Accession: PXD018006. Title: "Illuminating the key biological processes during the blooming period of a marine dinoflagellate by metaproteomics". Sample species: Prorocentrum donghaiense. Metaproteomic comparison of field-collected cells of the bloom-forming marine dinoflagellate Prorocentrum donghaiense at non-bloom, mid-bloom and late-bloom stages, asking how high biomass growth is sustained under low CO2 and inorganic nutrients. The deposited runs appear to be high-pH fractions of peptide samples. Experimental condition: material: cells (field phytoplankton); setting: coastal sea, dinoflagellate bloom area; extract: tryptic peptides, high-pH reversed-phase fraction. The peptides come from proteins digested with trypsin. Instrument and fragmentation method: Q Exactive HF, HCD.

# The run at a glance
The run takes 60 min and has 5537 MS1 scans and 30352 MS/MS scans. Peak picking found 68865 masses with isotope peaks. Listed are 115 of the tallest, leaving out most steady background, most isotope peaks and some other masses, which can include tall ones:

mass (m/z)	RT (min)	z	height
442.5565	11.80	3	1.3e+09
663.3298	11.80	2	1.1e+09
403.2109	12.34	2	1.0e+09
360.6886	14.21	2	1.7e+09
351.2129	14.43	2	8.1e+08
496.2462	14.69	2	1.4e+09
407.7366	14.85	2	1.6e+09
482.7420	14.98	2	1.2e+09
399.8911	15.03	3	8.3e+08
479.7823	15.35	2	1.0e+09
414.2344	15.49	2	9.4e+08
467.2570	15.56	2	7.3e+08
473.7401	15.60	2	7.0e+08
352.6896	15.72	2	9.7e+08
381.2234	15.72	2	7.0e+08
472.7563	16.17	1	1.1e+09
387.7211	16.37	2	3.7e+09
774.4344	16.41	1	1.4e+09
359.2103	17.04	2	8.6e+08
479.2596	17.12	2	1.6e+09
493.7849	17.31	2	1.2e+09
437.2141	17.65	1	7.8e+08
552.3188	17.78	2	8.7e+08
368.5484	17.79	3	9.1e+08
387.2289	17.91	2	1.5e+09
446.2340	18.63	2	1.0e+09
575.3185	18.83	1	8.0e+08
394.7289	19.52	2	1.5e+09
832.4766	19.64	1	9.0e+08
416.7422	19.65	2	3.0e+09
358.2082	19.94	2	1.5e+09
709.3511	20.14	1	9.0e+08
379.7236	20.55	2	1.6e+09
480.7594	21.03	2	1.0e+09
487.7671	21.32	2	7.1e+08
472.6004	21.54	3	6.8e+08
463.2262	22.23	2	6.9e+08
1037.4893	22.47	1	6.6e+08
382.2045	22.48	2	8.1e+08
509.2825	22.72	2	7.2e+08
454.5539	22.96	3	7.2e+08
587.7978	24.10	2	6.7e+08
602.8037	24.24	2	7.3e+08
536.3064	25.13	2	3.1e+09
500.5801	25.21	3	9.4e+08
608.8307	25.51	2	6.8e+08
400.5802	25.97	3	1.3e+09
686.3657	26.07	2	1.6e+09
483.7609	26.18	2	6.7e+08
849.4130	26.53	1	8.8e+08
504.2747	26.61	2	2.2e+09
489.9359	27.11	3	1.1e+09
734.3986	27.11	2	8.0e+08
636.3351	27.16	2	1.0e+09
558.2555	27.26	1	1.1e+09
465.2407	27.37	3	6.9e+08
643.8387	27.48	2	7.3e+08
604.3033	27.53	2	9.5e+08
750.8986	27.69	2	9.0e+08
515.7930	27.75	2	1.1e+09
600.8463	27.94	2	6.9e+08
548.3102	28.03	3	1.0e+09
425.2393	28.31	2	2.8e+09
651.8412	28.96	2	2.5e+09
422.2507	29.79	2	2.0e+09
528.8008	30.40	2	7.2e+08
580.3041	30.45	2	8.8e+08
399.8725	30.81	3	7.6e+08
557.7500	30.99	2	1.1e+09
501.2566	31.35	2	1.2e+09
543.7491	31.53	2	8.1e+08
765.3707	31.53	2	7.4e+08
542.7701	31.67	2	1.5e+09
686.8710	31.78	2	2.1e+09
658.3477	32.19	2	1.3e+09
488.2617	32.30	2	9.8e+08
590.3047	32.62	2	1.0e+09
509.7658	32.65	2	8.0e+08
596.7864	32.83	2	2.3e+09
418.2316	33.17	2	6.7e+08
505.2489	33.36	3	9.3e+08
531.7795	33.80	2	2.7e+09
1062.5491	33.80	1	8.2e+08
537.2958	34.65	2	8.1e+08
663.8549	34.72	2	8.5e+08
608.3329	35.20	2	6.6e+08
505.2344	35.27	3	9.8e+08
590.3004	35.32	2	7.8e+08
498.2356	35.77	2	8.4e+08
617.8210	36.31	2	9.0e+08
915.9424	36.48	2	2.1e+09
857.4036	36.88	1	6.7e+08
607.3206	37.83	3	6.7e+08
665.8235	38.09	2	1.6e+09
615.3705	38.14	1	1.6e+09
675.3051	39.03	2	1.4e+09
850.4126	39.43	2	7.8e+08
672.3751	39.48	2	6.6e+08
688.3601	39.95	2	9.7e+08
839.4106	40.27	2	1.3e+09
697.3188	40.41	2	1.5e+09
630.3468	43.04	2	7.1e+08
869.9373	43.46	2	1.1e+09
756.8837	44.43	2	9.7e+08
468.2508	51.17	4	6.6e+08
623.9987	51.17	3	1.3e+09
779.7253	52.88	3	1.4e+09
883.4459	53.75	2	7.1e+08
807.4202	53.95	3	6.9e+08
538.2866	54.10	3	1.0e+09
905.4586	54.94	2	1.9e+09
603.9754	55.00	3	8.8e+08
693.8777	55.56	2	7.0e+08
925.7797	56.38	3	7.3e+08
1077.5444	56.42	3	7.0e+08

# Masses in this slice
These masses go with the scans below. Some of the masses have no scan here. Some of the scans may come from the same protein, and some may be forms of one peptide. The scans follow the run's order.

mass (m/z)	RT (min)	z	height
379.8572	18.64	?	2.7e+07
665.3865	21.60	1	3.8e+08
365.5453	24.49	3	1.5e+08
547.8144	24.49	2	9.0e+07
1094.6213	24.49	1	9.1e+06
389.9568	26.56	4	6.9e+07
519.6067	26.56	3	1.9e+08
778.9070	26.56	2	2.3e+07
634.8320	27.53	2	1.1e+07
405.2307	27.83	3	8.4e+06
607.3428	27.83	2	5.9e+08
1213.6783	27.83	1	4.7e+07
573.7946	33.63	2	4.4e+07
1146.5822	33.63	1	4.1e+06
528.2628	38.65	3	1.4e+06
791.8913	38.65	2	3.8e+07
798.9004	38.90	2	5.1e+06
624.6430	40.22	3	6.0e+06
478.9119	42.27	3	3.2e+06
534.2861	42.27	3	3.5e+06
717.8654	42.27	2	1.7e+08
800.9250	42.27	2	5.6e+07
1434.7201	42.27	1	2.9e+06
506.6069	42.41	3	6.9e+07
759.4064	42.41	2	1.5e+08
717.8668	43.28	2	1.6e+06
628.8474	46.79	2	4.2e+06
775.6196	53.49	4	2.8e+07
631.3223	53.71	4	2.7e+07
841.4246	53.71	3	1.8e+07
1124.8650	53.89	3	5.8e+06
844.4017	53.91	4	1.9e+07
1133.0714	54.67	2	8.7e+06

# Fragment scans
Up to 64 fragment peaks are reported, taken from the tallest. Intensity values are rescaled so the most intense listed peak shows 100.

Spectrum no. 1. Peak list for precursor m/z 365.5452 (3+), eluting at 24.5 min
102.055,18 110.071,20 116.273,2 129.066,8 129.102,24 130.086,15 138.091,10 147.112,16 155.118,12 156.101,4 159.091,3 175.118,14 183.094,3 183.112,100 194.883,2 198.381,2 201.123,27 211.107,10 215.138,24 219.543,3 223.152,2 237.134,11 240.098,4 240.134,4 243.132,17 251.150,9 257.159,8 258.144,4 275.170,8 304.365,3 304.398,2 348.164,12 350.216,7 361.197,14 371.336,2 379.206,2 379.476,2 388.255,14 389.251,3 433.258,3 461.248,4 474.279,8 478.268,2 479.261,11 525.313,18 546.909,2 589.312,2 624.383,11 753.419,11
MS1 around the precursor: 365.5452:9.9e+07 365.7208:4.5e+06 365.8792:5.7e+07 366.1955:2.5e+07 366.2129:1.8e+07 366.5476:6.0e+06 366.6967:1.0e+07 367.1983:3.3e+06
Match: EVLEVHIQK
Posterior probability: 98%
Fragment assignments:
- 102.055: a1
- 110.071: H immonium
- 129.102: y1-H2O
- 130.086: y1-NH3
- 138.091: y2++
- 147.112: y1
- 201.123: a2
- 211.107: b2-H2O
- 257.159: y2-H2O
- 258.144: y2-NH3
- 275.170: y2
- 350.216: VHI internal
- 379.206: HIQ internal
- 388.255: y3
- 474.279: y8-H2O++
- 479.261: LEVH internal
- 525.313: y4
- 624.383: y5
- 753.419: y6

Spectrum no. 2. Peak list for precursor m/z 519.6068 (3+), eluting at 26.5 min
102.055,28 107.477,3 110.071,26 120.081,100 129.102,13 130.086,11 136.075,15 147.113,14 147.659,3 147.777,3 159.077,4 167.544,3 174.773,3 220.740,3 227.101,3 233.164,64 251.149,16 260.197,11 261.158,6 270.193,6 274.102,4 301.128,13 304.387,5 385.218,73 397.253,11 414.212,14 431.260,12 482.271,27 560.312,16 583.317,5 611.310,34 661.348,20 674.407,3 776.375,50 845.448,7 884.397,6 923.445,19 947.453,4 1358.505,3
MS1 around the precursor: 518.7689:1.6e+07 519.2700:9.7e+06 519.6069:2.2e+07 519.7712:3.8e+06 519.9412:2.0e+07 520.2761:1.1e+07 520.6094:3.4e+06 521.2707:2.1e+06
Match: RLDPESGEIYHLK
Posterior probability: 99%
Fragment assignments:
- 102.055: E immonium
- 110.071: H immonium
- 129.102: y1-H2O
- 130.086: y1-NH3
- 136.075: Y immonium
- 147.113: y1
- 260.197: y2
- 270.193: b2
- 274.102: ESG internal
- 385.218: b3
- 397.253: y3
- 414.212: IYH internal
- 482.271: b4
- 560.312: y4
- 583.317: a5
- 611.310: b5
- 884.397: b8

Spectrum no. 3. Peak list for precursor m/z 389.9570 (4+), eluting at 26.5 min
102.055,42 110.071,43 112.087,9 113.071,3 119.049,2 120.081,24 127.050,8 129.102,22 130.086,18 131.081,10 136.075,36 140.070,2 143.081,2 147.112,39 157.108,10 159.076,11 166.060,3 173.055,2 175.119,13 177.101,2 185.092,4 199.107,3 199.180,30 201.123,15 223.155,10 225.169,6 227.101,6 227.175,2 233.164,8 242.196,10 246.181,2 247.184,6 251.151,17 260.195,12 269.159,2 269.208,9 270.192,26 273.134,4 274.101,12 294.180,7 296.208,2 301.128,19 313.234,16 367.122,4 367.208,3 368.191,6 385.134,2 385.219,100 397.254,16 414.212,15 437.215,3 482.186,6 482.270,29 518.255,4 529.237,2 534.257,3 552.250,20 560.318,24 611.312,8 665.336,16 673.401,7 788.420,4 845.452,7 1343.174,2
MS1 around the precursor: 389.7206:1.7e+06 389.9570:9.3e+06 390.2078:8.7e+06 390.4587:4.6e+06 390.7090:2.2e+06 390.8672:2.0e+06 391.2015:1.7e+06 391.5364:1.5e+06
The same neutral mass as scan 2, in a different charge state and at about the same time. Shared peaks include scan 2's b2, b3, b4, b5, y1, y2, y3 and y4.
Match: RLDPESGEIYHLK
Posterior probability: 99%
Fragment assignments:
- 102.055: E immonium
- 110.071: H immonium
- 112.087: R-NH3 immonium
- 129.102: y1-H2O
- 130.086: y1-NH3
- 136.075: Y immonium
- 147.112: y1
- 199.107: PE-CO internal
- 223.155: HL-CO internal
- 227.101: PE internal
- 242.196: a2
- 251.151: HL internal
- 260.195: y2
- 270.192: b2
- 273.134: YH-CO internal
- 274.101: ESG internal
- 301.128: YH internal
- 367.208: b3-H2O
- 368.191: b3-NH3
- 385.219: b3
- 397.254: y3
- 414.212: IYH internal
- 482.270: b4
- 560.318: y4
- 611.312: b5
- 673.401: y5

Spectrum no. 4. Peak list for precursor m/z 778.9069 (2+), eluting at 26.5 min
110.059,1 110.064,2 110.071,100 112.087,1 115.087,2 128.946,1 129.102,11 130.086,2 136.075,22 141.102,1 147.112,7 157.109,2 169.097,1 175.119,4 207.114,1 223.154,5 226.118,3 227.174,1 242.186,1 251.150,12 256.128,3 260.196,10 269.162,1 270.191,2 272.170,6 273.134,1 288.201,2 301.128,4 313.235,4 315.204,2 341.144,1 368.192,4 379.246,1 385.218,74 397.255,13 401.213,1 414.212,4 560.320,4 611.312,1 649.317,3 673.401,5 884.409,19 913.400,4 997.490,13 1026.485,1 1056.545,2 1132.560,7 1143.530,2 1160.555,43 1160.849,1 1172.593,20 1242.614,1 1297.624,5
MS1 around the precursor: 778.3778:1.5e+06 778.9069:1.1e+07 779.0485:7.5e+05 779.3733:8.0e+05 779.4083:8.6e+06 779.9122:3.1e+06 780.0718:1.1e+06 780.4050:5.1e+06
Same neutral mass as scan 3, at another charge and at about the same time. Recurring here: scan 3's b2, b3, b5, y1, y2, y3, y4 and y5.
Match: RLDPESGEIYHLK
Posterior probability: 99%
Fragment assignments:
- 110.071: H immonium
- 112.087: R-NH3 immonium
- 129.102: y1-H2O
- 130.086: y1-NH3
- 136.075: Y immonium
- 147.112: y1
- 223.154: HL-CO internal
- 242.186: y2-H2O
- 251.150: HL internal
- 260.196: y2
- 270.191: b2
- 273.134: YH-CO internal
- 301.128: YH internal
- 368.192: b3-NH3
- 379.246: y3-H2O
- 385.218: b3
- 397.255: y3
- 414.212: IYH internal
- 560.320: y4
- 611.312: b5
- 649.317: b11++
- 673.401: y5
- 884.409: b8
- 997.490: b9
- 1132.560: a10
- 1143.530: b10-NH3
- 1160.555: b10
- 1172.593: y10
- 1297.624: b11

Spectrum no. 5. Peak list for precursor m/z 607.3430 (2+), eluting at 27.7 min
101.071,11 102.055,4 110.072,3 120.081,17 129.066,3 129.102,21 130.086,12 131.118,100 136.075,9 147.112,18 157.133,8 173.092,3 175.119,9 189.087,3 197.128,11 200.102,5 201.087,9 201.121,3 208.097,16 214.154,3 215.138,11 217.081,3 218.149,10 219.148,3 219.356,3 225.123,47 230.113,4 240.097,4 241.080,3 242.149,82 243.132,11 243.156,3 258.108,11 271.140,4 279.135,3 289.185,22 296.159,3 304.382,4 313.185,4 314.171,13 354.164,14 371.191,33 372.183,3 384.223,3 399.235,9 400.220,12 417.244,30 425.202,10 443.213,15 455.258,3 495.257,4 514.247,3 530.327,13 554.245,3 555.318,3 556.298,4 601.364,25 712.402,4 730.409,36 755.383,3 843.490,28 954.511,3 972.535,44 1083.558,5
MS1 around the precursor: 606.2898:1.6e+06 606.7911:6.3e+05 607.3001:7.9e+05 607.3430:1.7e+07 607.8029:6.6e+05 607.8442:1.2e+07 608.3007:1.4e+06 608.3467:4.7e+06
Match: LQEIEAIQAAK
Posterior probability: 99%
Fragment assignments:
- 101.071: Q immonium
- 102.055: E immonium
- 129.102: y1-H2O
- 130.086: y1-NH3
- 147.112: y1
- 173.092: EA-CO internal
- 200.102: QA internal
- 201.087: EA internal
- 201.121: y2-NH3
- 214.154: a2
- 215.138: EI-CO internal
- 218.149: y2
- 225.123: b2-NH3
- 230.113: QE-CO internal
- 240.097: QE-H2O internal
- 242.149: b2
- 243.132: EI internal
- 258.108: QE internal
- 271.140: QAA internal
- 289.185: y3
- 296.159: IEA-H2O internal
- 313.185: AIQ internal
- 314.171: IEA internal
- 354.164: b3-NH3
- 371.191: b3
- 384.223: AIQA internal
- 399.235: y4-H2O
- 400.220: y4-NH3
- 417.244: y4
- 443.213: EIEA internal
- 530.327: y5
- 601.364: y6
- 712.402: y7-H2O
- 730.409: y7
- 843.490: y8
- 972.535: y9
- 1083.558: y10-NH3

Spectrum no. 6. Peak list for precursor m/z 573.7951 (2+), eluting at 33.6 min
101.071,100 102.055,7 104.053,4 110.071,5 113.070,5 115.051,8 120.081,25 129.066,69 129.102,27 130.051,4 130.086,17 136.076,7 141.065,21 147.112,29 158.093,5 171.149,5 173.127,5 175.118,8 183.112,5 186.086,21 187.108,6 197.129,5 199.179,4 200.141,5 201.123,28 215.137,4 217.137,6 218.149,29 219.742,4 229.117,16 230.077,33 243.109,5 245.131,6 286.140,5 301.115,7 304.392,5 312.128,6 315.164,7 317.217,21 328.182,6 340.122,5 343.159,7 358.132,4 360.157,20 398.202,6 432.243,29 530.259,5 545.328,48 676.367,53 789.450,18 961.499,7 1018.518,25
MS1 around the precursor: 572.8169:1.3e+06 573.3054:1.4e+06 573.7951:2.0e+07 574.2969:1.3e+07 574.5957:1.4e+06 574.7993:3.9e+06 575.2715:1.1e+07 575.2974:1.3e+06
Match: GAGGDLMLDVAK
Posterior probability: 99%
Fragment assignments:
- 101.071: a2
- 104.053: M immonium
- 115.051: GG internal
- 129.066: b2
- 129.102: y1-H2O
- 130.086: y1-NH3
- 147.112: y1
- 158.093: a3
- 186.086: b3
- 201.123: y2-NH3
- 217.137: LM-CO internal
- 218.149: y2
- 229.117: DL internal
- 230.077: GGD internal
- 243.109: b4
- 245.131: LM internal
- 286.140: GDL internal
- 301.115: AGGD internal
- 317.217: y3
- 328.182: LDV internal
- 340.122: b5-H2O
- 343.159: GGDL internal
- 358.132: b5
- 360.157: DLM internal
- 432.243: y4
- 545.328: y5
- 676.367: y6
- 789.450: y7
- 961.499: y9
- 1018.518: y10

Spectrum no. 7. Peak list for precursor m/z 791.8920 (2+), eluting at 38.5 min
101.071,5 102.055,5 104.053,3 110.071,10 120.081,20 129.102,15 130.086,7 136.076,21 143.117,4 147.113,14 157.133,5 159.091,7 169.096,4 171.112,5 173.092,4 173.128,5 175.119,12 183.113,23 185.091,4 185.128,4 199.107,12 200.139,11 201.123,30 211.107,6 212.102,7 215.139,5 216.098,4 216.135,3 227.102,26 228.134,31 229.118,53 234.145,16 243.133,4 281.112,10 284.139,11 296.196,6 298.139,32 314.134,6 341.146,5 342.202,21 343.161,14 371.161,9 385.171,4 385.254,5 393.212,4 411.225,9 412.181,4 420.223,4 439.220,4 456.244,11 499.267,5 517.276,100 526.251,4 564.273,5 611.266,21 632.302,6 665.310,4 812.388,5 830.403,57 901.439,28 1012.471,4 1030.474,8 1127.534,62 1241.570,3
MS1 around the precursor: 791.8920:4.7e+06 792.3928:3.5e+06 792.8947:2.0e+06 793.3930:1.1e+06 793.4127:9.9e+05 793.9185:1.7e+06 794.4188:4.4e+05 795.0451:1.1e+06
Match: LDLNPEAPTDPWSK
Posterior probability: 99%
Fragment assignments:
- 102.055: E immonium
- 129.102: y1-H2O
- 130.086: y1-NH3
- 147.113: y1
- 159.091: W immonium
- 169.096: AP internal
- 171.112: PT-CO internal
- 199.107: PT internal
- 200.139: LN-CO internal
- 201.123: a2
- 211.107: b2-H2O
- 212.102: NP internal
- 216.135: y2-H2O
- 227.102: PE internal
- 228.134: LN internal
- 229.118: b2
- 234.145: y2
- 284.139: PW internal
- 298.139: PEA internal
- 314.134: PTD internal
- 341.146: NPE internal
- 342.202: b3
- 343.161: DLN internal
- 385.171: APTD internal
- 412.181: NPEA internal
- 420.223: y3
- 439.220: b4-NH3
- 456.244: b4
- 499.267: y4-H2O
- 517.276: y4
- 564.273: y10++
- 611.266: PEAPTD internal
- 632.302: y5
- 665.310: b6-NH3
- 812.388: y7-H2O
- 830.403: y7
- 901.439: y8
- 1012.471: y9-H2O
- 1030.474: y9
- 1127.534: y10
- 1241.570: y11

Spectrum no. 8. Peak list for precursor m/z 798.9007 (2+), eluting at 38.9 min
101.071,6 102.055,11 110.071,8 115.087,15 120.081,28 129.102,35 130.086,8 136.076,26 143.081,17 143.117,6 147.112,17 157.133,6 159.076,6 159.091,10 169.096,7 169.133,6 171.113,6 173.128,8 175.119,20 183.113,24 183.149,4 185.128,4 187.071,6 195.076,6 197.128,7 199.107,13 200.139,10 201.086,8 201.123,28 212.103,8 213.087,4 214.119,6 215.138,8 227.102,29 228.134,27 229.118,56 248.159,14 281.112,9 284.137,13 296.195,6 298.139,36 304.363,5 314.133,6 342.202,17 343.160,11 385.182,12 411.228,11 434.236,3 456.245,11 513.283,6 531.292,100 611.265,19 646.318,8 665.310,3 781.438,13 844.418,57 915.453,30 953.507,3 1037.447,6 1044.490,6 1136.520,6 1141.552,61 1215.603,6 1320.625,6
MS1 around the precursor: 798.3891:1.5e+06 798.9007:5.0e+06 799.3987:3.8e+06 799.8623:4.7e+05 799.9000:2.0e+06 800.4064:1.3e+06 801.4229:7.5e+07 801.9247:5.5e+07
Match: unidentified

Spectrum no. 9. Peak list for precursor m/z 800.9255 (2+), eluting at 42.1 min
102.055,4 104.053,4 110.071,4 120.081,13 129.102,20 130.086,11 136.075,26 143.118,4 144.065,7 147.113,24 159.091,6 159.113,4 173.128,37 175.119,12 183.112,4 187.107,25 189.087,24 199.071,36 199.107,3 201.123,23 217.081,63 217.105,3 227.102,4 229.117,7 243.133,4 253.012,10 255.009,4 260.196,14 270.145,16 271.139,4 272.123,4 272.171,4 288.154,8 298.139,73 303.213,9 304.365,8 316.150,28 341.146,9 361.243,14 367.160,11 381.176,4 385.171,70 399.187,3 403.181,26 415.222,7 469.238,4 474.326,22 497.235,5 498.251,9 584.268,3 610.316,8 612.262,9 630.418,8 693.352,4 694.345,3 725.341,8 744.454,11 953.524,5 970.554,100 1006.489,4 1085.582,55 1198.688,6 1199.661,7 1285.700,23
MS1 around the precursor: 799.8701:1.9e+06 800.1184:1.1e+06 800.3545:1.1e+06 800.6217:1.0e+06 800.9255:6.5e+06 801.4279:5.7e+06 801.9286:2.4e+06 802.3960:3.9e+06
Match: DTVSIDPENGVLTLK
Posterior probability: 99%
Fragment assignments:
- 102.055: E immonium
- 129.102: y1-H2O
- 130.086: y1-NH3
- 147.113: y1
- 159.113: VS-CO internal
- 173.128: TV-CO internal
- 183.112: TV-H2O internal
- 187.107: VS internal
- 189.087: a2
- 199.071: b2-H2O
- 199.107: PE-CO internal
- 201.123: TV internal
- 217.081: b2
- 227.102: PE internal
- 229.117: ID internal
- 260.196: y2
- 271.139: NGV internal
- 288.154: a3
- 298.139: b3-H2O
- 316.150: b3
- 341.146: PEN internal
- 361.243: y3
- 385.171: b4-H2O
- 403.181: b4
- 474.326: y4
- 497.235: PENGV internal
- 498.251: b5-H2O
- 610.316: PENGVL internal
- 630.418: y6
- 744.454: y7
- 953.524: y9-NH3
- 970.554: y9
- 1085.582: y10
- 1285.700: y12

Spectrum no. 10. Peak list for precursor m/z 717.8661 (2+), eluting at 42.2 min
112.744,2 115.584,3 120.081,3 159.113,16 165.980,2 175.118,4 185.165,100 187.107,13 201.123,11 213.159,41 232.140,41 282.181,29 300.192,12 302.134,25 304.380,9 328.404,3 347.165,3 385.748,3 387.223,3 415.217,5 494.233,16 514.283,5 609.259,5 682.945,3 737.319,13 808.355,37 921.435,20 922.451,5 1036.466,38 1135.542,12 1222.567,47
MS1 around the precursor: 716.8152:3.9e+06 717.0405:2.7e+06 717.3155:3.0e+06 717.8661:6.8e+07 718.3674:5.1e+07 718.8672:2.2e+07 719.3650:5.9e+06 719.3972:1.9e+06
Match: VISVDIAQDFDGR
Posterior probability: 99%
Fragment assignments:
- 120.081: F immonium
- 159.113: SV-CO internal
- 175.118: y1
- 185.165: a2
- 187.107: SV internal
- 201.123: IS internal
- 213.159: b2
- 232.140: y2
- 282.181: b3-H2O
- 300.192: b3
- 302.134: SVD internal
- 347.165: y3
- 415.217: ISVD internal
- 494.233: y4
- 514.283: b5
- 609.259: y5
- 737.319: y6
- 808.355: y7
- 921.435: y8
- 1036.466: y9
- 1135.542: y10
- 1222.567: y11

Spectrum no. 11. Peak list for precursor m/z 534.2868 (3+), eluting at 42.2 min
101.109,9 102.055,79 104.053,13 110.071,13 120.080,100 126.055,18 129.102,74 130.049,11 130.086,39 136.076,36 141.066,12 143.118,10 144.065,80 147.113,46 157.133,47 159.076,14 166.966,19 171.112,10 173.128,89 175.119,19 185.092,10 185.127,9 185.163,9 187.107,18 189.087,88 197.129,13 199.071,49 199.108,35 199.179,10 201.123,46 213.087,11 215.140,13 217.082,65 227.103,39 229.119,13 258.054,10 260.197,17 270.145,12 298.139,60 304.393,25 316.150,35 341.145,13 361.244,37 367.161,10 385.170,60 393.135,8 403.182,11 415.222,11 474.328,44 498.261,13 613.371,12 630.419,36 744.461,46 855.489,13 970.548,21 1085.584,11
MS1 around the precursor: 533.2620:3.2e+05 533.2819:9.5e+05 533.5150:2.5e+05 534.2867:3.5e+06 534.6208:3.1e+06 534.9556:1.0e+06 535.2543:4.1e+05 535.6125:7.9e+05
The same neutral mass as scan 9, at another charge and at about the same time. Recurring here: scan 9's y1, y2, y3, y4, y6, y7, y9 and y10.
Match: DTVSIDPENGVLTLK
Posterior probability: 99%
Fragment assignments:
- 101.109: K immonium
- 102.055: E immonium
- 129.102: y1-H2O
- 130.086: y1-NH3
- 147.113: y1
- 173.128: TV-CO internal
- 185.092: DP-CO internal
- 187.107: VS internal
- 189.087: a2
- 197.129: LT-H2O internal
- 199.071: b2-H2O
- 199.108: PE-CO internal
- 201.123: TV internal
- 213.087: DP internal
- 215.140: LT internal
- 217.082: b2
- 227.103: PE internal
- 229.119: ID internal
- 260.197: y2
- 298.139: b3-H2O
- 316.150: b3
- 341.145: PEN internal
- 361.244: y3
- 385.170: b4-H2O
- 403.182: b4
- 474.328: y4
- 498.261: b5-H2O
- 630.419: y6
- 744.461: y7
- 855.489: y8-H2O
- 970.548: y9
- 1085.584: y10

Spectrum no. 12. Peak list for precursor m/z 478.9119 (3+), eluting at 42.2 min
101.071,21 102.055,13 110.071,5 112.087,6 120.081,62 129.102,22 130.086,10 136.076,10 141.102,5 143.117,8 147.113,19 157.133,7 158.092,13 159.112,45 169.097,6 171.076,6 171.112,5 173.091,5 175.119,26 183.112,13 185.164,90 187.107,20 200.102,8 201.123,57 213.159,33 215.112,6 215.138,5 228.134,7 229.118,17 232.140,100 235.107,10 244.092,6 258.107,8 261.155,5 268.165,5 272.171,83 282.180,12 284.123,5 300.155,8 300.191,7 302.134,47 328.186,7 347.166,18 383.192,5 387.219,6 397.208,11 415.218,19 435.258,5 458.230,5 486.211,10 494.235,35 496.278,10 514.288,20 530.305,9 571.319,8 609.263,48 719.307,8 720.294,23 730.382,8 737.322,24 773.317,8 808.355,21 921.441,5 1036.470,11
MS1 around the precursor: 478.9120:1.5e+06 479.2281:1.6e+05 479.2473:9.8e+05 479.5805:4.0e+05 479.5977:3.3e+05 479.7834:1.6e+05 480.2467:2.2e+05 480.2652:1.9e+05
Same neutral mass as scan 10, in a different charge state and at about the same time. Recurring here: scan 10's y2, y3, y4, y5, y6, y7, y8 and y9.
Match: VISVDIAQDFDGR
Posterior probability: 99%
Fragment assignments:
- 101.071: Q immonium
- 112.087: R-NH3 immonium
- 120.081: F immonium
- 158.092: y1-NH3
- 159.112: SV-CO internal
- 169.097: SV-H2O internal
- 175.119: y1
- 183.112: IS-H2O internal
- 185.164: a2
- 187.107: SV internal
- 200.102: AQ internal
- 201.123: IS internal
- 213.159: b2
- 215.112: y2-NH3
- 229.118: DI internal
- 232.140: y2
- 244.092: QD internal
- 282.180: b3-H2O
- 284.123: SVD-H2O internal
- 300.155: DIA internal
- 300.191: b3
- 302.134: SVD internal
- 328.186: VDI internal
- 347.166: y3
- 415.218: ISVD internal
- 494.235: y4
- 496.278: b5-H2O
- 514.288: b5
- 609.263: y5
- 719.307: y6-H2O
- 720.294: y6-NH3
- 737.322: y6
- 808.355: y7
- 921.441: y8
- 1036.470: y9

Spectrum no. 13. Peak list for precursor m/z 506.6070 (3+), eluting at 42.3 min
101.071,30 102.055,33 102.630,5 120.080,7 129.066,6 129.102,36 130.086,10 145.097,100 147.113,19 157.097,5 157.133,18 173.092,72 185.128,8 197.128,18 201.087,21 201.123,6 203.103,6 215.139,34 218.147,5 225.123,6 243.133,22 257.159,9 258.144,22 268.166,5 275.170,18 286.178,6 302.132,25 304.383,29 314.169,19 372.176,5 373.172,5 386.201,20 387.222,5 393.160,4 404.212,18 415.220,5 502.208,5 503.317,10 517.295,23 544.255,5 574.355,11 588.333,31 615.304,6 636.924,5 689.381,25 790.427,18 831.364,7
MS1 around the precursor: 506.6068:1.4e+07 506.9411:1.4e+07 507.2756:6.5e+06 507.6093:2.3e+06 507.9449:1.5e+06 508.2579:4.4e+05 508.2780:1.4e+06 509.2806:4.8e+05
Match: TAEIEALTTAIEQK
Posterior probability: 99%
Fragment assignments:
- 101.071: Q immonium
- 102.055: E immonium
- 129.102: y1-H2O
- 130.086: y1-NH3
- 145.097: a2
- 147.113: y1
- 157.133: AL-CO internal
- 173.092: b2
- 185.128: AL internal
- 197.128: LT-H2O internal
- 201.087: AE internal
- 203.103: TT internal
- 215.139: LT internal
- 225.123: EI-H2O internal
- 243.133: EI internal
- 257.159: y2-H2O
- 258.144: y2-NH3
- 275.170: y2
- 302.132: b3
- 314.169: AEI internal
- 372.176: EIE internal
- 386.201: y3-H2O
- 387.222: a4
- 404.212: y3
- 415.220: b4
- 517.295: y4
- 544.255: b5
- 588.333: y5
- 615.304: b6
- 689.381: y6
- 790.427: y7

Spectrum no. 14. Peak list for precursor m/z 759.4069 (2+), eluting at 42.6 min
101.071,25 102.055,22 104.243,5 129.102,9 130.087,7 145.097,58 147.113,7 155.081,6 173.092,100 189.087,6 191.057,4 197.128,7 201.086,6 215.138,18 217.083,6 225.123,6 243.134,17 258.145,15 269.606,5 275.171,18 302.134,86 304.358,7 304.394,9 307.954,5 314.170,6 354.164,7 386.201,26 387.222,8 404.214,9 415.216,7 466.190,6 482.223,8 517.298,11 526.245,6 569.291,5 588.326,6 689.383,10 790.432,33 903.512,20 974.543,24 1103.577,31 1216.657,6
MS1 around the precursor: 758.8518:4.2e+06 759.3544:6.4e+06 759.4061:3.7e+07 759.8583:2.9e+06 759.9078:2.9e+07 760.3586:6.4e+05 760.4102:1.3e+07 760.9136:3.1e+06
Same neutral mass as scan 13, in a different charge state and at about the same time. The peaks in common include that scan's b4, y1, y2, y3, y4, y5, y6 and y7.
Match: TAEIEALTTAIEQK
Posterior probability: 99%
Fragment assignments:
- 101.071: Q immonium
- 102.055: E immonium
- 129.102: y1-H2O
- 130.087: y1-NH3
- 145.097: a2
- 147.113: y1
- 155.081: b2-H2O
- 173.092: b2
- 197.128: LT-H2O internal
- 201.086: AE internal
- 215.138: LT internal
- 225.123: EI-H2O internal
- 243.134: EI internal
- 258.145: y2-NH3
- 275.171: y2
- 302.134: b3
- 314.170: AEI internal
- 386.201: y3-H2O
- 387.222: a4
- 404.214: y3
- 415.216: b4
- 517.298: y4
- 526.245: b5-H2O
- 588.326: y5
- 689.383: y6
- 790.432: y7
- 903.512: y8
- 974.543: y9
- 1103.577: y10
- 1216.657: y11

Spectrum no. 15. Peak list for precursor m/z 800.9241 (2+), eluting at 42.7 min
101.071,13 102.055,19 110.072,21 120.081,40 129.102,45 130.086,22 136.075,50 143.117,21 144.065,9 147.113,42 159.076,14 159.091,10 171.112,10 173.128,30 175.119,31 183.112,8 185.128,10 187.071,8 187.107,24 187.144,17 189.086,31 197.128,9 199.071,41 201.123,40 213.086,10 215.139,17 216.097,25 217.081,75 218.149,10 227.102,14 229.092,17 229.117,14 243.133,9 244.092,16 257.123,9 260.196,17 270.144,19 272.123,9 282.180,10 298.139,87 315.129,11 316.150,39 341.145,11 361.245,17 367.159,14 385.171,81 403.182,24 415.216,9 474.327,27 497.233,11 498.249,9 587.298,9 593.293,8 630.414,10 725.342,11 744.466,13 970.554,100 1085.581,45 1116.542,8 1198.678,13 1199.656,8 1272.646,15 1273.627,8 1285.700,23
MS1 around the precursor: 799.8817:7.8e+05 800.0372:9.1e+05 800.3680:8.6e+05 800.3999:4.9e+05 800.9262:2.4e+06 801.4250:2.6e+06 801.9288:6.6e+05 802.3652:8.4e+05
Same precursor as scan 9. Shared peaks include that scan's y2, y3, y4, y6, y7, y9, y10 and y12.
Match: DTVSIDPENGVLTLK
Posterior probability: 99%
Fragment assignments:
- 102.055: E immonium
- 129.102: y1-H2O
- 130.086: y1-NH3
- 147.113: y1
- 173.128: TV-CO internal
- 183.112: TV-H2O internal
- 187.107: VS internal
- 187.144: LT-CO internal
- 189.086: a2
- 197.128: LT-H2O internal
- 199.071: b2-H2O
- 201.123: TV internal
- 213.086: DP internal
- 215.139: LT internal
- 216.097: EN-CO internal
- 217.081: b2
- 227.102: PE internal
- 229.117: ID internal
- 244.092: EN internal
- 260.196: y2
- 298.139: b3-H2O
- 316.150: b3
- 341.145: PEN internal
- 361.245: y3
- 385.171: b4-H2O
- 403.182: b4
- 415.216: VSID internal
- 474.327: y4
- 497.233: PENGV internal
- 630.414: y6
- 744.466: y7
- 970.554: y9
- 1085.581: y10
- 1285.700: y12

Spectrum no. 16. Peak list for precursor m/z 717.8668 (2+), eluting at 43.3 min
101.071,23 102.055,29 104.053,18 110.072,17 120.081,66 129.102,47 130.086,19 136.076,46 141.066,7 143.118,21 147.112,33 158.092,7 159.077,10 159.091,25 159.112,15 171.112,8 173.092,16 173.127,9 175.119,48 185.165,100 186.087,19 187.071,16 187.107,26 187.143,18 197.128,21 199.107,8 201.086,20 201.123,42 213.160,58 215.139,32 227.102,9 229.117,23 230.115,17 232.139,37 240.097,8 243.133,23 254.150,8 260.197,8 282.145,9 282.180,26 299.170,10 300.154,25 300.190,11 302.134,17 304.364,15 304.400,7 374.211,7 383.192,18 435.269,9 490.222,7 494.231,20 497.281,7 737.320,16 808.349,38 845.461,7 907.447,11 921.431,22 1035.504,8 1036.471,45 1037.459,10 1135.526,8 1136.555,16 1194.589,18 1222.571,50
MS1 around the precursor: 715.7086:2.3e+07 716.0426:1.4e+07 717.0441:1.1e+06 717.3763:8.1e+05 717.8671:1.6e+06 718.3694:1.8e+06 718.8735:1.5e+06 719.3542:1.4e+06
Same precursor as scan 10. Shared peaks include scan 10's y2, y4, y6, y7, y8, y9, y10 and y11.
Match: VISVDIAQDFDGR
Posterior probability: 99%
Fragment assignments:
- 101.071: Q immonium
- 120.081: F immonium
- 158.092: y1-NH3
- 175.119: y1
- 185.165: a2
- 213.160: b2
- 232.139: y2
- 282.180: b3-H2O
- 300.154: DIA internal
- 300.190: b3
- 302.134: SVD internal
- 494.231: y4
- 737.320: y6
- 808.349: y7
- 921.431: y8
- 1036.471: y9
- 1135.526: y10
- 1222.571: y11

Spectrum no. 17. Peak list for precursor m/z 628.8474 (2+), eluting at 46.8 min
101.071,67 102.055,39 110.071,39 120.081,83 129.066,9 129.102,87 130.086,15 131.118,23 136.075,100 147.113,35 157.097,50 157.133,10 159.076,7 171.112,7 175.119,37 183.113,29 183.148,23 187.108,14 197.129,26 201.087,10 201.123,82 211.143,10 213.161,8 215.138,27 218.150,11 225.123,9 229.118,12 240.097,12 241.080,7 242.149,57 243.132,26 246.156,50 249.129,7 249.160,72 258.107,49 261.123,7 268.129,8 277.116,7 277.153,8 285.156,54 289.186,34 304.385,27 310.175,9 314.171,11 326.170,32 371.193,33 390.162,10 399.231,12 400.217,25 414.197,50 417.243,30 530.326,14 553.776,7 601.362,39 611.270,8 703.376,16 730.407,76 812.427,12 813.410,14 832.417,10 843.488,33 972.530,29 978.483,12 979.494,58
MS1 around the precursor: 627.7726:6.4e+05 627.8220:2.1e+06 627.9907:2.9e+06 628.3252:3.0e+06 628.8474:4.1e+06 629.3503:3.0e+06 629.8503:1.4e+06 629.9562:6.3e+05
Compared with scan 5, this peptide measures about 43.01 Da heavier. Recurring here: scan 5's y2, y3, y4, y5, y6, y7, y8 and y9. Moved by the same mass: that scan's b2 to 285.156, b3 to 414.197.
Match: [+43.0058]-LQEIEAIQAAK
Posterior probability: 90%
Fragment assignments:
- 101.071: Q immonium
- 102.055: E immonium
- 129.102: a1
- 130.086: y1-NH3
- 147.113: y1
- 157.097: b1
- 201.123: y2-NH3
- 218.150: y2
- 268.129: b2-NH3
- 285.156: b2
- 289.186: y3
- 314.171: IEA internal
- 371.193: QEI internal
- 399.231: y4-H2O
- 400.217: y4-NH3
- 414.197: b3
- 417.243: y4
- 530.326: y5
- 601.362: y6
- 730.407: y7
- 843.488: y8
- 972.530: y9

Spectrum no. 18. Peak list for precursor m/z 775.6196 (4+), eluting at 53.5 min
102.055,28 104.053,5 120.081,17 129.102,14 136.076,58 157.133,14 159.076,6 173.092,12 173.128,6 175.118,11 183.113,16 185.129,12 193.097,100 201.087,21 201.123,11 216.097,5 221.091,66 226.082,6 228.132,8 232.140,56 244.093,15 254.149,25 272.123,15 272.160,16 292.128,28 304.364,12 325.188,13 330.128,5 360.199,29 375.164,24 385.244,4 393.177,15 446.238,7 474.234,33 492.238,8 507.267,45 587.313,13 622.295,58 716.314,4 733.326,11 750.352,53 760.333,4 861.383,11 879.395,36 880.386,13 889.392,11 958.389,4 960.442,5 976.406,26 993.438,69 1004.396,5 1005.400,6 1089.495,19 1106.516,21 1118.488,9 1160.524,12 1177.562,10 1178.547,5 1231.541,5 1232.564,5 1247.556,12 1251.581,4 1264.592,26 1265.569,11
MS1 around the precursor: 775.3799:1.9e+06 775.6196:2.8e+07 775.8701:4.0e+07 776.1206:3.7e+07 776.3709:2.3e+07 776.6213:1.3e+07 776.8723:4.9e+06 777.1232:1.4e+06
Match: no confident match

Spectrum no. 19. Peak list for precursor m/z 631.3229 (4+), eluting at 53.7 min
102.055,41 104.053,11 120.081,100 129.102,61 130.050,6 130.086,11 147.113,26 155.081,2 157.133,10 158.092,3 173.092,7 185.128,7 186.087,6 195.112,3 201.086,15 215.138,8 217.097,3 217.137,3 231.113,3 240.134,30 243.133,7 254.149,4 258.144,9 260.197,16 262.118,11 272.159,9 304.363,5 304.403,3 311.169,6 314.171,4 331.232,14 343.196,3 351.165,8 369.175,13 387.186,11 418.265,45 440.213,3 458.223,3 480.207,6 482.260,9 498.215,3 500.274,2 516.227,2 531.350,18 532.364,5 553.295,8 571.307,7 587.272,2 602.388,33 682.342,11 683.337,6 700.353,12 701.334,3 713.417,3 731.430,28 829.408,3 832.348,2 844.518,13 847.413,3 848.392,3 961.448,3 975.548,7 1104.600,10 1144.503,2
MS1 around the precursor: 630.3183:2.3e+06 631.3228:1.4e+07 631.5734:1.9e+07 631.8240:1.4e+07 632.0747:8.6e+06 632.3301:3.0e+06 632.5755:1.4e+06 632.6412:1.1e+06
Match: EKELAEFNAEEKEMLEAISALK
Posterior probability: 99%
Fragment assignments:
- 102.055: a1
- 104.053: M immonium
- 120.081: F immonium
- 129.102: y1-H2O
- 130.086: y1-NH3
- 147.113: y1
- 157.133: LA-CO internal
- 158.092: NA-CO internal
- 173.092: AE-CO internal
- 185.128: LA internal
- 186.087: NA internal
- 201.086: AE internal
- 215.138: EL-CO internal
- 240.134: b2-H2O
- 243.133: EL internal
- 254.149: AIS-H2O internal
- 258.144: b2
- 260.197: y2
- 262.118: FN internal
- 272.159: AIS internal
- 314.171: ELA internal
- 331.232: y3
- 343.196: AISA internal
- 369.175: b3-H2O
- 387.186: b3
- 418.265: y4
- 458.223: AEEK internal
- 482.260: b4-H2O
- 500.274: b4
- 516.227: EEKE internal
- 531.350: y5
- 553.295: b5-H2O
- 571.307: b5
- 602.388: y6
- 682.342: b6-H2O
- 700.353: b6
- 701.334: b12-NH3++
- 713.417: y7-H2O
- 731.430: y7
- 829.408: b7-H2O
- 844.518: y8
- 847.413: b7
- 961.448: b8
- 975.548: y9
- 1104.600: y10
- 1144.503: b10-NH3

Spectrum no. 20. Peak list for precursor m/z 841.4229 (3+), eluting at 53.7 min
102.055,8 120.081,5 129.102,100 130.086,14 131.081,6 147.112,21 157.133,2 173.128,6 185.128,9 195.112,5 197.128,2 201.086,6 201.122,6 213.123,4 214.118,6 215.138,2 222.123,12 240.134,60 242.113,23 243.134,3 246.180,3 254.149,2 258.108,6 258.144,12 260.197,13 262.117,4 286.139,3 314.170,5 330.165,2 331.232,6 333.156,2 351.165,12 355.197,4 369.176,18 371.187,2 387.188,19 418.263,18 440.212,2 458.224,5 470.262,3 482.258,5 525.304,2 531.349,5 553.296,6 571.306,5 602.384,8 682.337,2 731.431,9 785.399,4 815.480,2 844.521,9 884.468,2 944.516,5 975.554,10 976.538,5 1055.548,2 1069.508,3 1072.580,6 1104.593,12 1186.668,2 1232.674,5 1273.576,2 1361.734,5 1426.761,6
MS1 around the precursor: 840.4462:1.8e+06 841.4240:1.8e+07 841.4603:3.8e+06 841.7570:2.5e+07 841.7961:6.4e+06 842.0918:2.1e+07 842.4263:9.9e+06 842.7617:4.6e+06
Same neutral mass as scan 19, at another charge and at about the same time. Recurring here: that scan's y3, y4, y5, y6, y7, y8, y9 and y10.
Match: EKELAEFNAEEKEMLEAISALK
Posterior probability: 90%
Fragment assignments:
- 102.055: a1
- 120.081: F immonium
- 129.102: y1-H2O
- 130.086: y1-NH3
- 147.112: y1
- 157.133: LA-CO internal
- 185.128: LA internal
- 201.086: AE internal
- 201.122: y4-NH3++
- 215.138: EL-CO internal
- 240.134: b2-H2O
- 243.134: EL internal
- 258.144: b2
- 260.197: y2
- 262.117: FN internal
- 314.170: ELA internal
- 331.232: y3
- 333.156: FNA internal
- 369.176: b3-H2O
- 387.188: b3
- 418.263: y4
- 458.224: AEEK internal
- 482.258: b4-H2O
- 531.349: y5
- 553.296: b5-H2O
- 571.306: b5
- 602.384: y6
- 682.337: b6-H2O
- 731.431: y7
- 844.521: y8
- 975.554: y9
- 1104.593: y10
- 1232.674: y11
- 1273.576: b11-NH3
- 1361.734: y12

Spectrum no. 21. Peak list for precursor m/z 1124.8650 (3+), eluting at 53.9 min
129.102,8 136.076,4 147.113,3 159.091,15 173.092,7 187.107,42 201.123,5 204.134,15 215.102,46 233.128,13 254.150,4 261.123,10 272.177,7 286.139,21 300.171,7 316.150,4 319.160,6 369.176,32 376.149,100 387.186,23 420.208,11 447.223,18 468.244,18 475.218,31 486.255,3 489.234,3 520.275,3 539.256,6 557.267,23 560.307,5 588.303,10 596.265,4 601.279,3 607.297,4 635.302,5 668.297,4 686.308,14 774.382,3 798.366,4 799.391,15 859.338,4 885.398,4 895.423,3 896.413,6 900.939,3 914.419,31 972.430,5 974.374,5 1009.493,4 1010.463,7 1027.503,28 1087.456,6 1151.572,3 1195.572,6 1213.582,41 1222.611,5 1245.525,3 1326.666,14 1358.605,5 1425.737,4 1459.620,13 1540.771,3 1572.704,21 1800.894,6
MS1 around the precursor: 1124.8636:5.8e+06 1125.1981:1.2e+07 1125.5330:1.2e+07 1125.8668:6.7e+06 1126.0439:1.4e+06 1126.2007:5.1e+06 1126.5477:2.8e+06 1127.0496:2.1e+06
Match: DVATVDSSYDKYDIPYDVIWLDIEHTDGK
Posterior probability: 99%
Fragment assignments:
- 129.102: y1-H2O
- 136.076: Y immonium
- 147.113: y1
- 159.091: W immonium
- 173.092: AT internal
- 187.107: a2
- 201.123: TV internal
- 204.134: y2
- 215.102: b2
- 233.128: PY-CO internal
- 261.123: PY internal
- 272.177: IW-CO internal
- 286.139: b3
- 300.171: IW internal
- 316.150: TVD internal
- 319.160: y3
- 369.176: b4-H2O
- 376.149: PYD internal
- 387.186: b4
- 420.208: y4
- 468.244: b5-H2O
- 475.218: PYDV internal
- 486.255: b5
- 489.234: YDIP internal
- 520.275: KYDI internal
- 539.256: y5-H2O
- 557.267: y5
- 588.303: PYDVI internal
- 601.279: b6
- 607.297: y10++
- 668.297: y6-H2O
- 686.308: y6
- 774.382: PYDVIW internal
- 799.391: y7
- 896.413: y8-H2O
- 900.939: y15++
- 914.419: y8
- 1009.493: y9-H2O
- 1027.503: y9
- 1151.572: y19-H2O++
- 1195.572: y10-H2O
- 1213.582: y10
- 1326.666: y11
- 1425.737: y12
- 1459.620: b13
- 1540.771: y13
- 1572.704: b14

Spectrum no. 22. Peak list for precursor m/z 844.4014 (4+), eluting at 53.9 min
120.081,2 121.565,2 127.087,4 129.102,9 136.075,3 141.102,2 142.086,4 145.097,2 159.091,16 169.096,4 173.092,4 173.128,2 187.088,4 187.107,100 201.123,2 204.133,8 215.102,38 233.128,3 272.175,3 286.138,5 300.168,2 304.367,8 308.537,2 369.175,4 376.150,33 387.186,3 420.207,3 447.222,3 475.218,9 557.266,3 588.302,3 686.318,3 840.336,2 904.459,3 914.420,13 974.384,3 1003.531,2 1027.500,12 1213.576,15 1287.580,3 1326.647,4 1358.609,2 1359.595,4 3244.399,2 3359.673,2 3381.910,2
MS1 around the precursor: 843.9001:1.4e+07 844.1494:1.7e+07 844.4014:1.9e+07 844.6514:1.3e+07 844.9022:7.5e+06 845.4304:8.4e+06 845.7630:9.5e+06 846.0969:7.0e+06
Match: DVATVDSSYDKYDIPYDVIWLDIEHTDGK as its M+2 isotope
Posterior probability: 90%
Fragment assignments:
- 129.102: y1-H2O
- 136.075: Y immonium
- 145.097: AT-CO internal
- 159.091: W immonium
- 173.092: AT internal
- 173.128: TV-CO internal
- 187.107: a2
- 201.123: TV internal
- 204.133: y2
- 215.102: b2
- 272.175: IW-CO internal
- 286.138: b3
- 300.168: IW internal
- 369.175: b4-H2O
- 376.150: PYD internal
- 387.186: b4
- 420.207: y4
- 475.218: PYDV internal
- 557.266: y5
- 588.302: PYDVI internal
- 686.318: y6
- 914.420: y8
- 1027.500: y9
- 1213.576: y10
- 1287.580: b22++
- 1326.647: y11

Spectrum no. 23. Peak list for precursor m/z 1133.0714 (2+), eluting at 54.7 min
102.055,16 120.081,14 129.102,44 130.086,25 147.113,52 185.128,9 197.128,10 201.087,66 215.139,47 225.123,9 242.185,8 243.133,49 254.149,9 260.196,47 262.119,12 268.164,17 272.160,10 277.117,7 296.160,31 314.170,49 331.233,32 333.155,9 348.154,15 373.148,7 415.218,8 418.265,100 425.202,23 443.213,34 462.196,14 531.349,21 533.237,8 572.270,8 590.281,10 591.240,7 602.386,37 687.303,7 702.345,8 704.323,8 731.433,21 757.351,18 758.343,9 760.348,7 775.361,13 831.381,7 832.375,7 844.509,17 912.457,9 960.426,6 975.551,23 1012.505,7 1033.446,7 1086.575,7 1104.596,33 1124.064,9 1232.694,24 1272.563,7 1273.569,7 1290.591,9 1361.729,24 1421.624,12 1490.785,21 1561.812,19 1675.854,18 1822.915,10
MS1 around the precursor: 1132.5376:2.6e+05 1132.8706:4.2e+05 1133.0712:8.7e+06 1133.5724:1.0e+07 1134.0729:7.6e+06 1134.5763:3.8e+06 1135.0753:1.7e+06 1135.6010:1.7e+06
Relative to scan 20, this peptide measures about 257.12 Da lighter. Recurring here: that scan's y5, y6, y7, y8, y9, y10, y11 and y12.
Match: ELAEFNAEEKEMLEAISALK
Posterior probability: 99%
Fragment assignments:
- 102.055: a1
- 120.081: F immonium
- 129.102: y1-H2O
- 130.086: y1-NH3
- 147.113: y1
- 185.128: LA internal
- 201.087: AE internal
- 215.139: a2
- 225.123: b2-H2O
- 242.185: y2-H2O
- 243.133: b2
- 254.149: AIS-H2O internal
- 260.196: y2
- 262.119: FN internal
- 272.160: AIS internal
- 277.117: EF internal
- 296.160: b3-H2O
- 314.170: b3
- 331.233: y3
- 333.155: FNA internal
- 348.154: AEF internal
- 415.218: a4
- 418.265: y4
- 425.202: b4-H2O
- 443.213: b4
- 462.196: AEFN internal
- 531.349: y5
- 572.270: b5-H2O
- 590.281: b5
- 602.386: y6
- 687.303: b6-NH3
- 704.323: b6
- 731.433: y7
- 757.351: b7-H2O
- 775.361: b7
- 832.375: b14++
- 844.509: y8
- 975.551: y9
- 1033.446: b9
- 1086.575: y10-H2O
- 1104.596: y10
- 1124.064: prec-H2O++
- 1232.694: y11
- 1272.563: b11-H2O
- 1273.569: b11-H2O 13C
- 1290.591: b11
- 1361.729: y12
- 1421.624: b12
- 1490.785: y13
- 1561.812: y14
- 1675.854: y15
- 1822.915: y16

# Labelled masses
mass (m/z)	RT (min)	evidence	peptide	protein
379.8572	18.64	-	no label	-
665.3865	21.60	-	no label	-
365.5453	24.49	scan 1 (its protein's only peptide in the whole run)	EVLEVHIQK	Chaperone DnaJ C-terminal domain-containing protein (A0ABN9VZK7) (rests on one peptide)
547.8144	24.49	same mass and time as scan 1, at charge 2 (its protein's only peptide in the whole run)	EVLEVHIQK	Chaperone DnaJ C-terminal domain-containing protein (A0ABN9VZK7) (rests on one peptide)
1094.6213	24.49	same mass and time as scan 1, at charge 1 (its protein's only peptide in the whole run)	EVLEVHIQK	Chaperone DnaJ C-terminal domain-containing protein (A0ABN9VZK7) (rests on one peptide)
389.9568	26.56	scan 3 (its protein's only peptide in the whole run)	RLDPESGEIYHLK	Adenylate kinase (A0ABN9W286) (rests on one peptide)
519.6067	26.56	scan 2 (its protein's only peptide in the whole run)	RLDPESGEIYHLK	Adenylate kinase (A0ABN9W286) (rests on one peptide)
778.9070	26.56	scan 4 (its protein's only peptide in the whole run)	RLDPESGEIYHLK	Adenylate kinase (A0ABN9W286) (rests on one peptide)
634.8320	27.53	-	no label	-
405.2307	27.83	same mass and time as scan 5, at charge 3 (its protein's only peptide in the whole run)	LQEIEAIQAAK	Uncharacterized protein (A0ABN9WNY3) (rests on one peptide)
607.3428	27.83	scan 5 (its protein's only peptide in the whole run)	LQEIEAIQAAK	Uncharacterized protein (A0ABN9WNY3) (rests on one peptide)
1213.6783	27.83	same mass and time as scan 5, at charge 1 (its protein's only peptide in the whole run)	LQEIEAIQAAK	Uncharacterized protein (A0ABN9WNY3) (rests on one peptide)
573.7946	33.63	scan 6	GAGGDLMLDVAK	Glucokinase (A0ABN9QDU3)
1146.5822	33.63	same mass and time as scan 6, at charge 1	GAGGDLMLDVAK	Glucokinase (A0ABN9QDU3)
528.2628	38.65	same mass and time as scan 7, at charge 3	LDLNPEAPTDPWSK	Glucokinase (A0ABN9QDU3)
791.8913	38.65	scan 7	LDLNPEAPTDPWSK	Glucokinase (A0ABN9QDU3)
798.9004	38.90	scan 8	no label	-
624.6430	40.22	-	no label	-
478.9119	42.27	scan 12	VISVDIAQDFDGR	RRM domain-containing protein (A0ABN9T443)
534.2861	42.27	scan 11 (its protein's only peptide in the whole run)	DTVSIDPENGVLTLK	B30.2/SPRY domain-containing protein (A0ABN9TRU7) (rests on one peptide)
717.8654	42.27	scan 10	VISVDIAQDFDGR	RRM domain-containing protein (A0ABN9T443)
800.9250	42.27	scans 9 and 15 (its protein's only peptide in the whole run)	DTVSIDPENGVLTLK	B30.2/SPRY domain-containing protein (A0ABN9TRU7) (rests on one peptide)
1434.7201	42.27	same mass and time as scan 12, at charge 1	VISVDIAQDFDGR	RRM domain-containing protein (A0ABN9T443)
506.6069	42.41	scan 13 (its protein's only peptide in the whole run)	TAEIEALTTAIEQK	Uncharacterized protein (A0ABN9TB25) (rests on one peptide)
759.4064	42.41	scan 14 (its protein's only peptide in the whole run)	TAEIEALTTAIEQK	Uncharacterized protein (A0ABN9TB25) (rests on one peptide)
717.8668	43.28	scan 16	VISVDIAQDFDGR	RRM domain-containing protein (A0ABN9T443)
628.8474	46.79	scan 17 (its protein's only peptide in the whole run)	[+43.0058]-LQEIEAIQAAK	Uncharacterized protein (A0ABN9WNY3) (rests on one peptide)
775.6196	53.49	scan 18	no label	-
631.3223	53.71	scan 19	EKELAEFNAEEKEMLEAISALK	Uncharacterized protein (A0ABN9UNB3)
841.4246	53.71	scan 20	EKELAEFNAEEKEMLEAISALK	Uncharacterized protein (A0ABN9UNB3)
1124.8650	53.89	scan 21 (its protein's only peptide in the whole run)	DVATVDSSYDKYDIPYDVIWLDIEHTDGK	Glycoside hydrolase family 31 N-terminal domain-containing protein (A0ABN9PFH8) (rests on one peptide)
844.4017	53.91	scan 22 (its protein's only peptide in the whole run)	DVATVDSSYDKYDIPYDVIWLDIEHTDGK as its M+2 isotope	Glycoside hydrolase family 31 N-terminal domain-containing protein (A0ABN9PFH8) (rests on one peptide)
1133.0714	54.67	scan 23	ELAEFNAEEKEMLEAISALK	Uncharacterized protein (A0ABN9UNB3)

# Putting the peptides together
- Scans 6 and 7: 2 peptides of Glucokinase (PCOR1329_LOCUS11002, A0ABN9QDU3, Prorocentrum cordatum). These scans cover residues 325-338 and 440-451 of its 492 residues.
- Scans 19, 20 and 23: 2 peptides of Uncharacterized protein (PCOR1329_LOCUS49446, A0ABN9UNB3, Prorocentrum cordatum). These scans cover residues 66-87 of its 116 residues.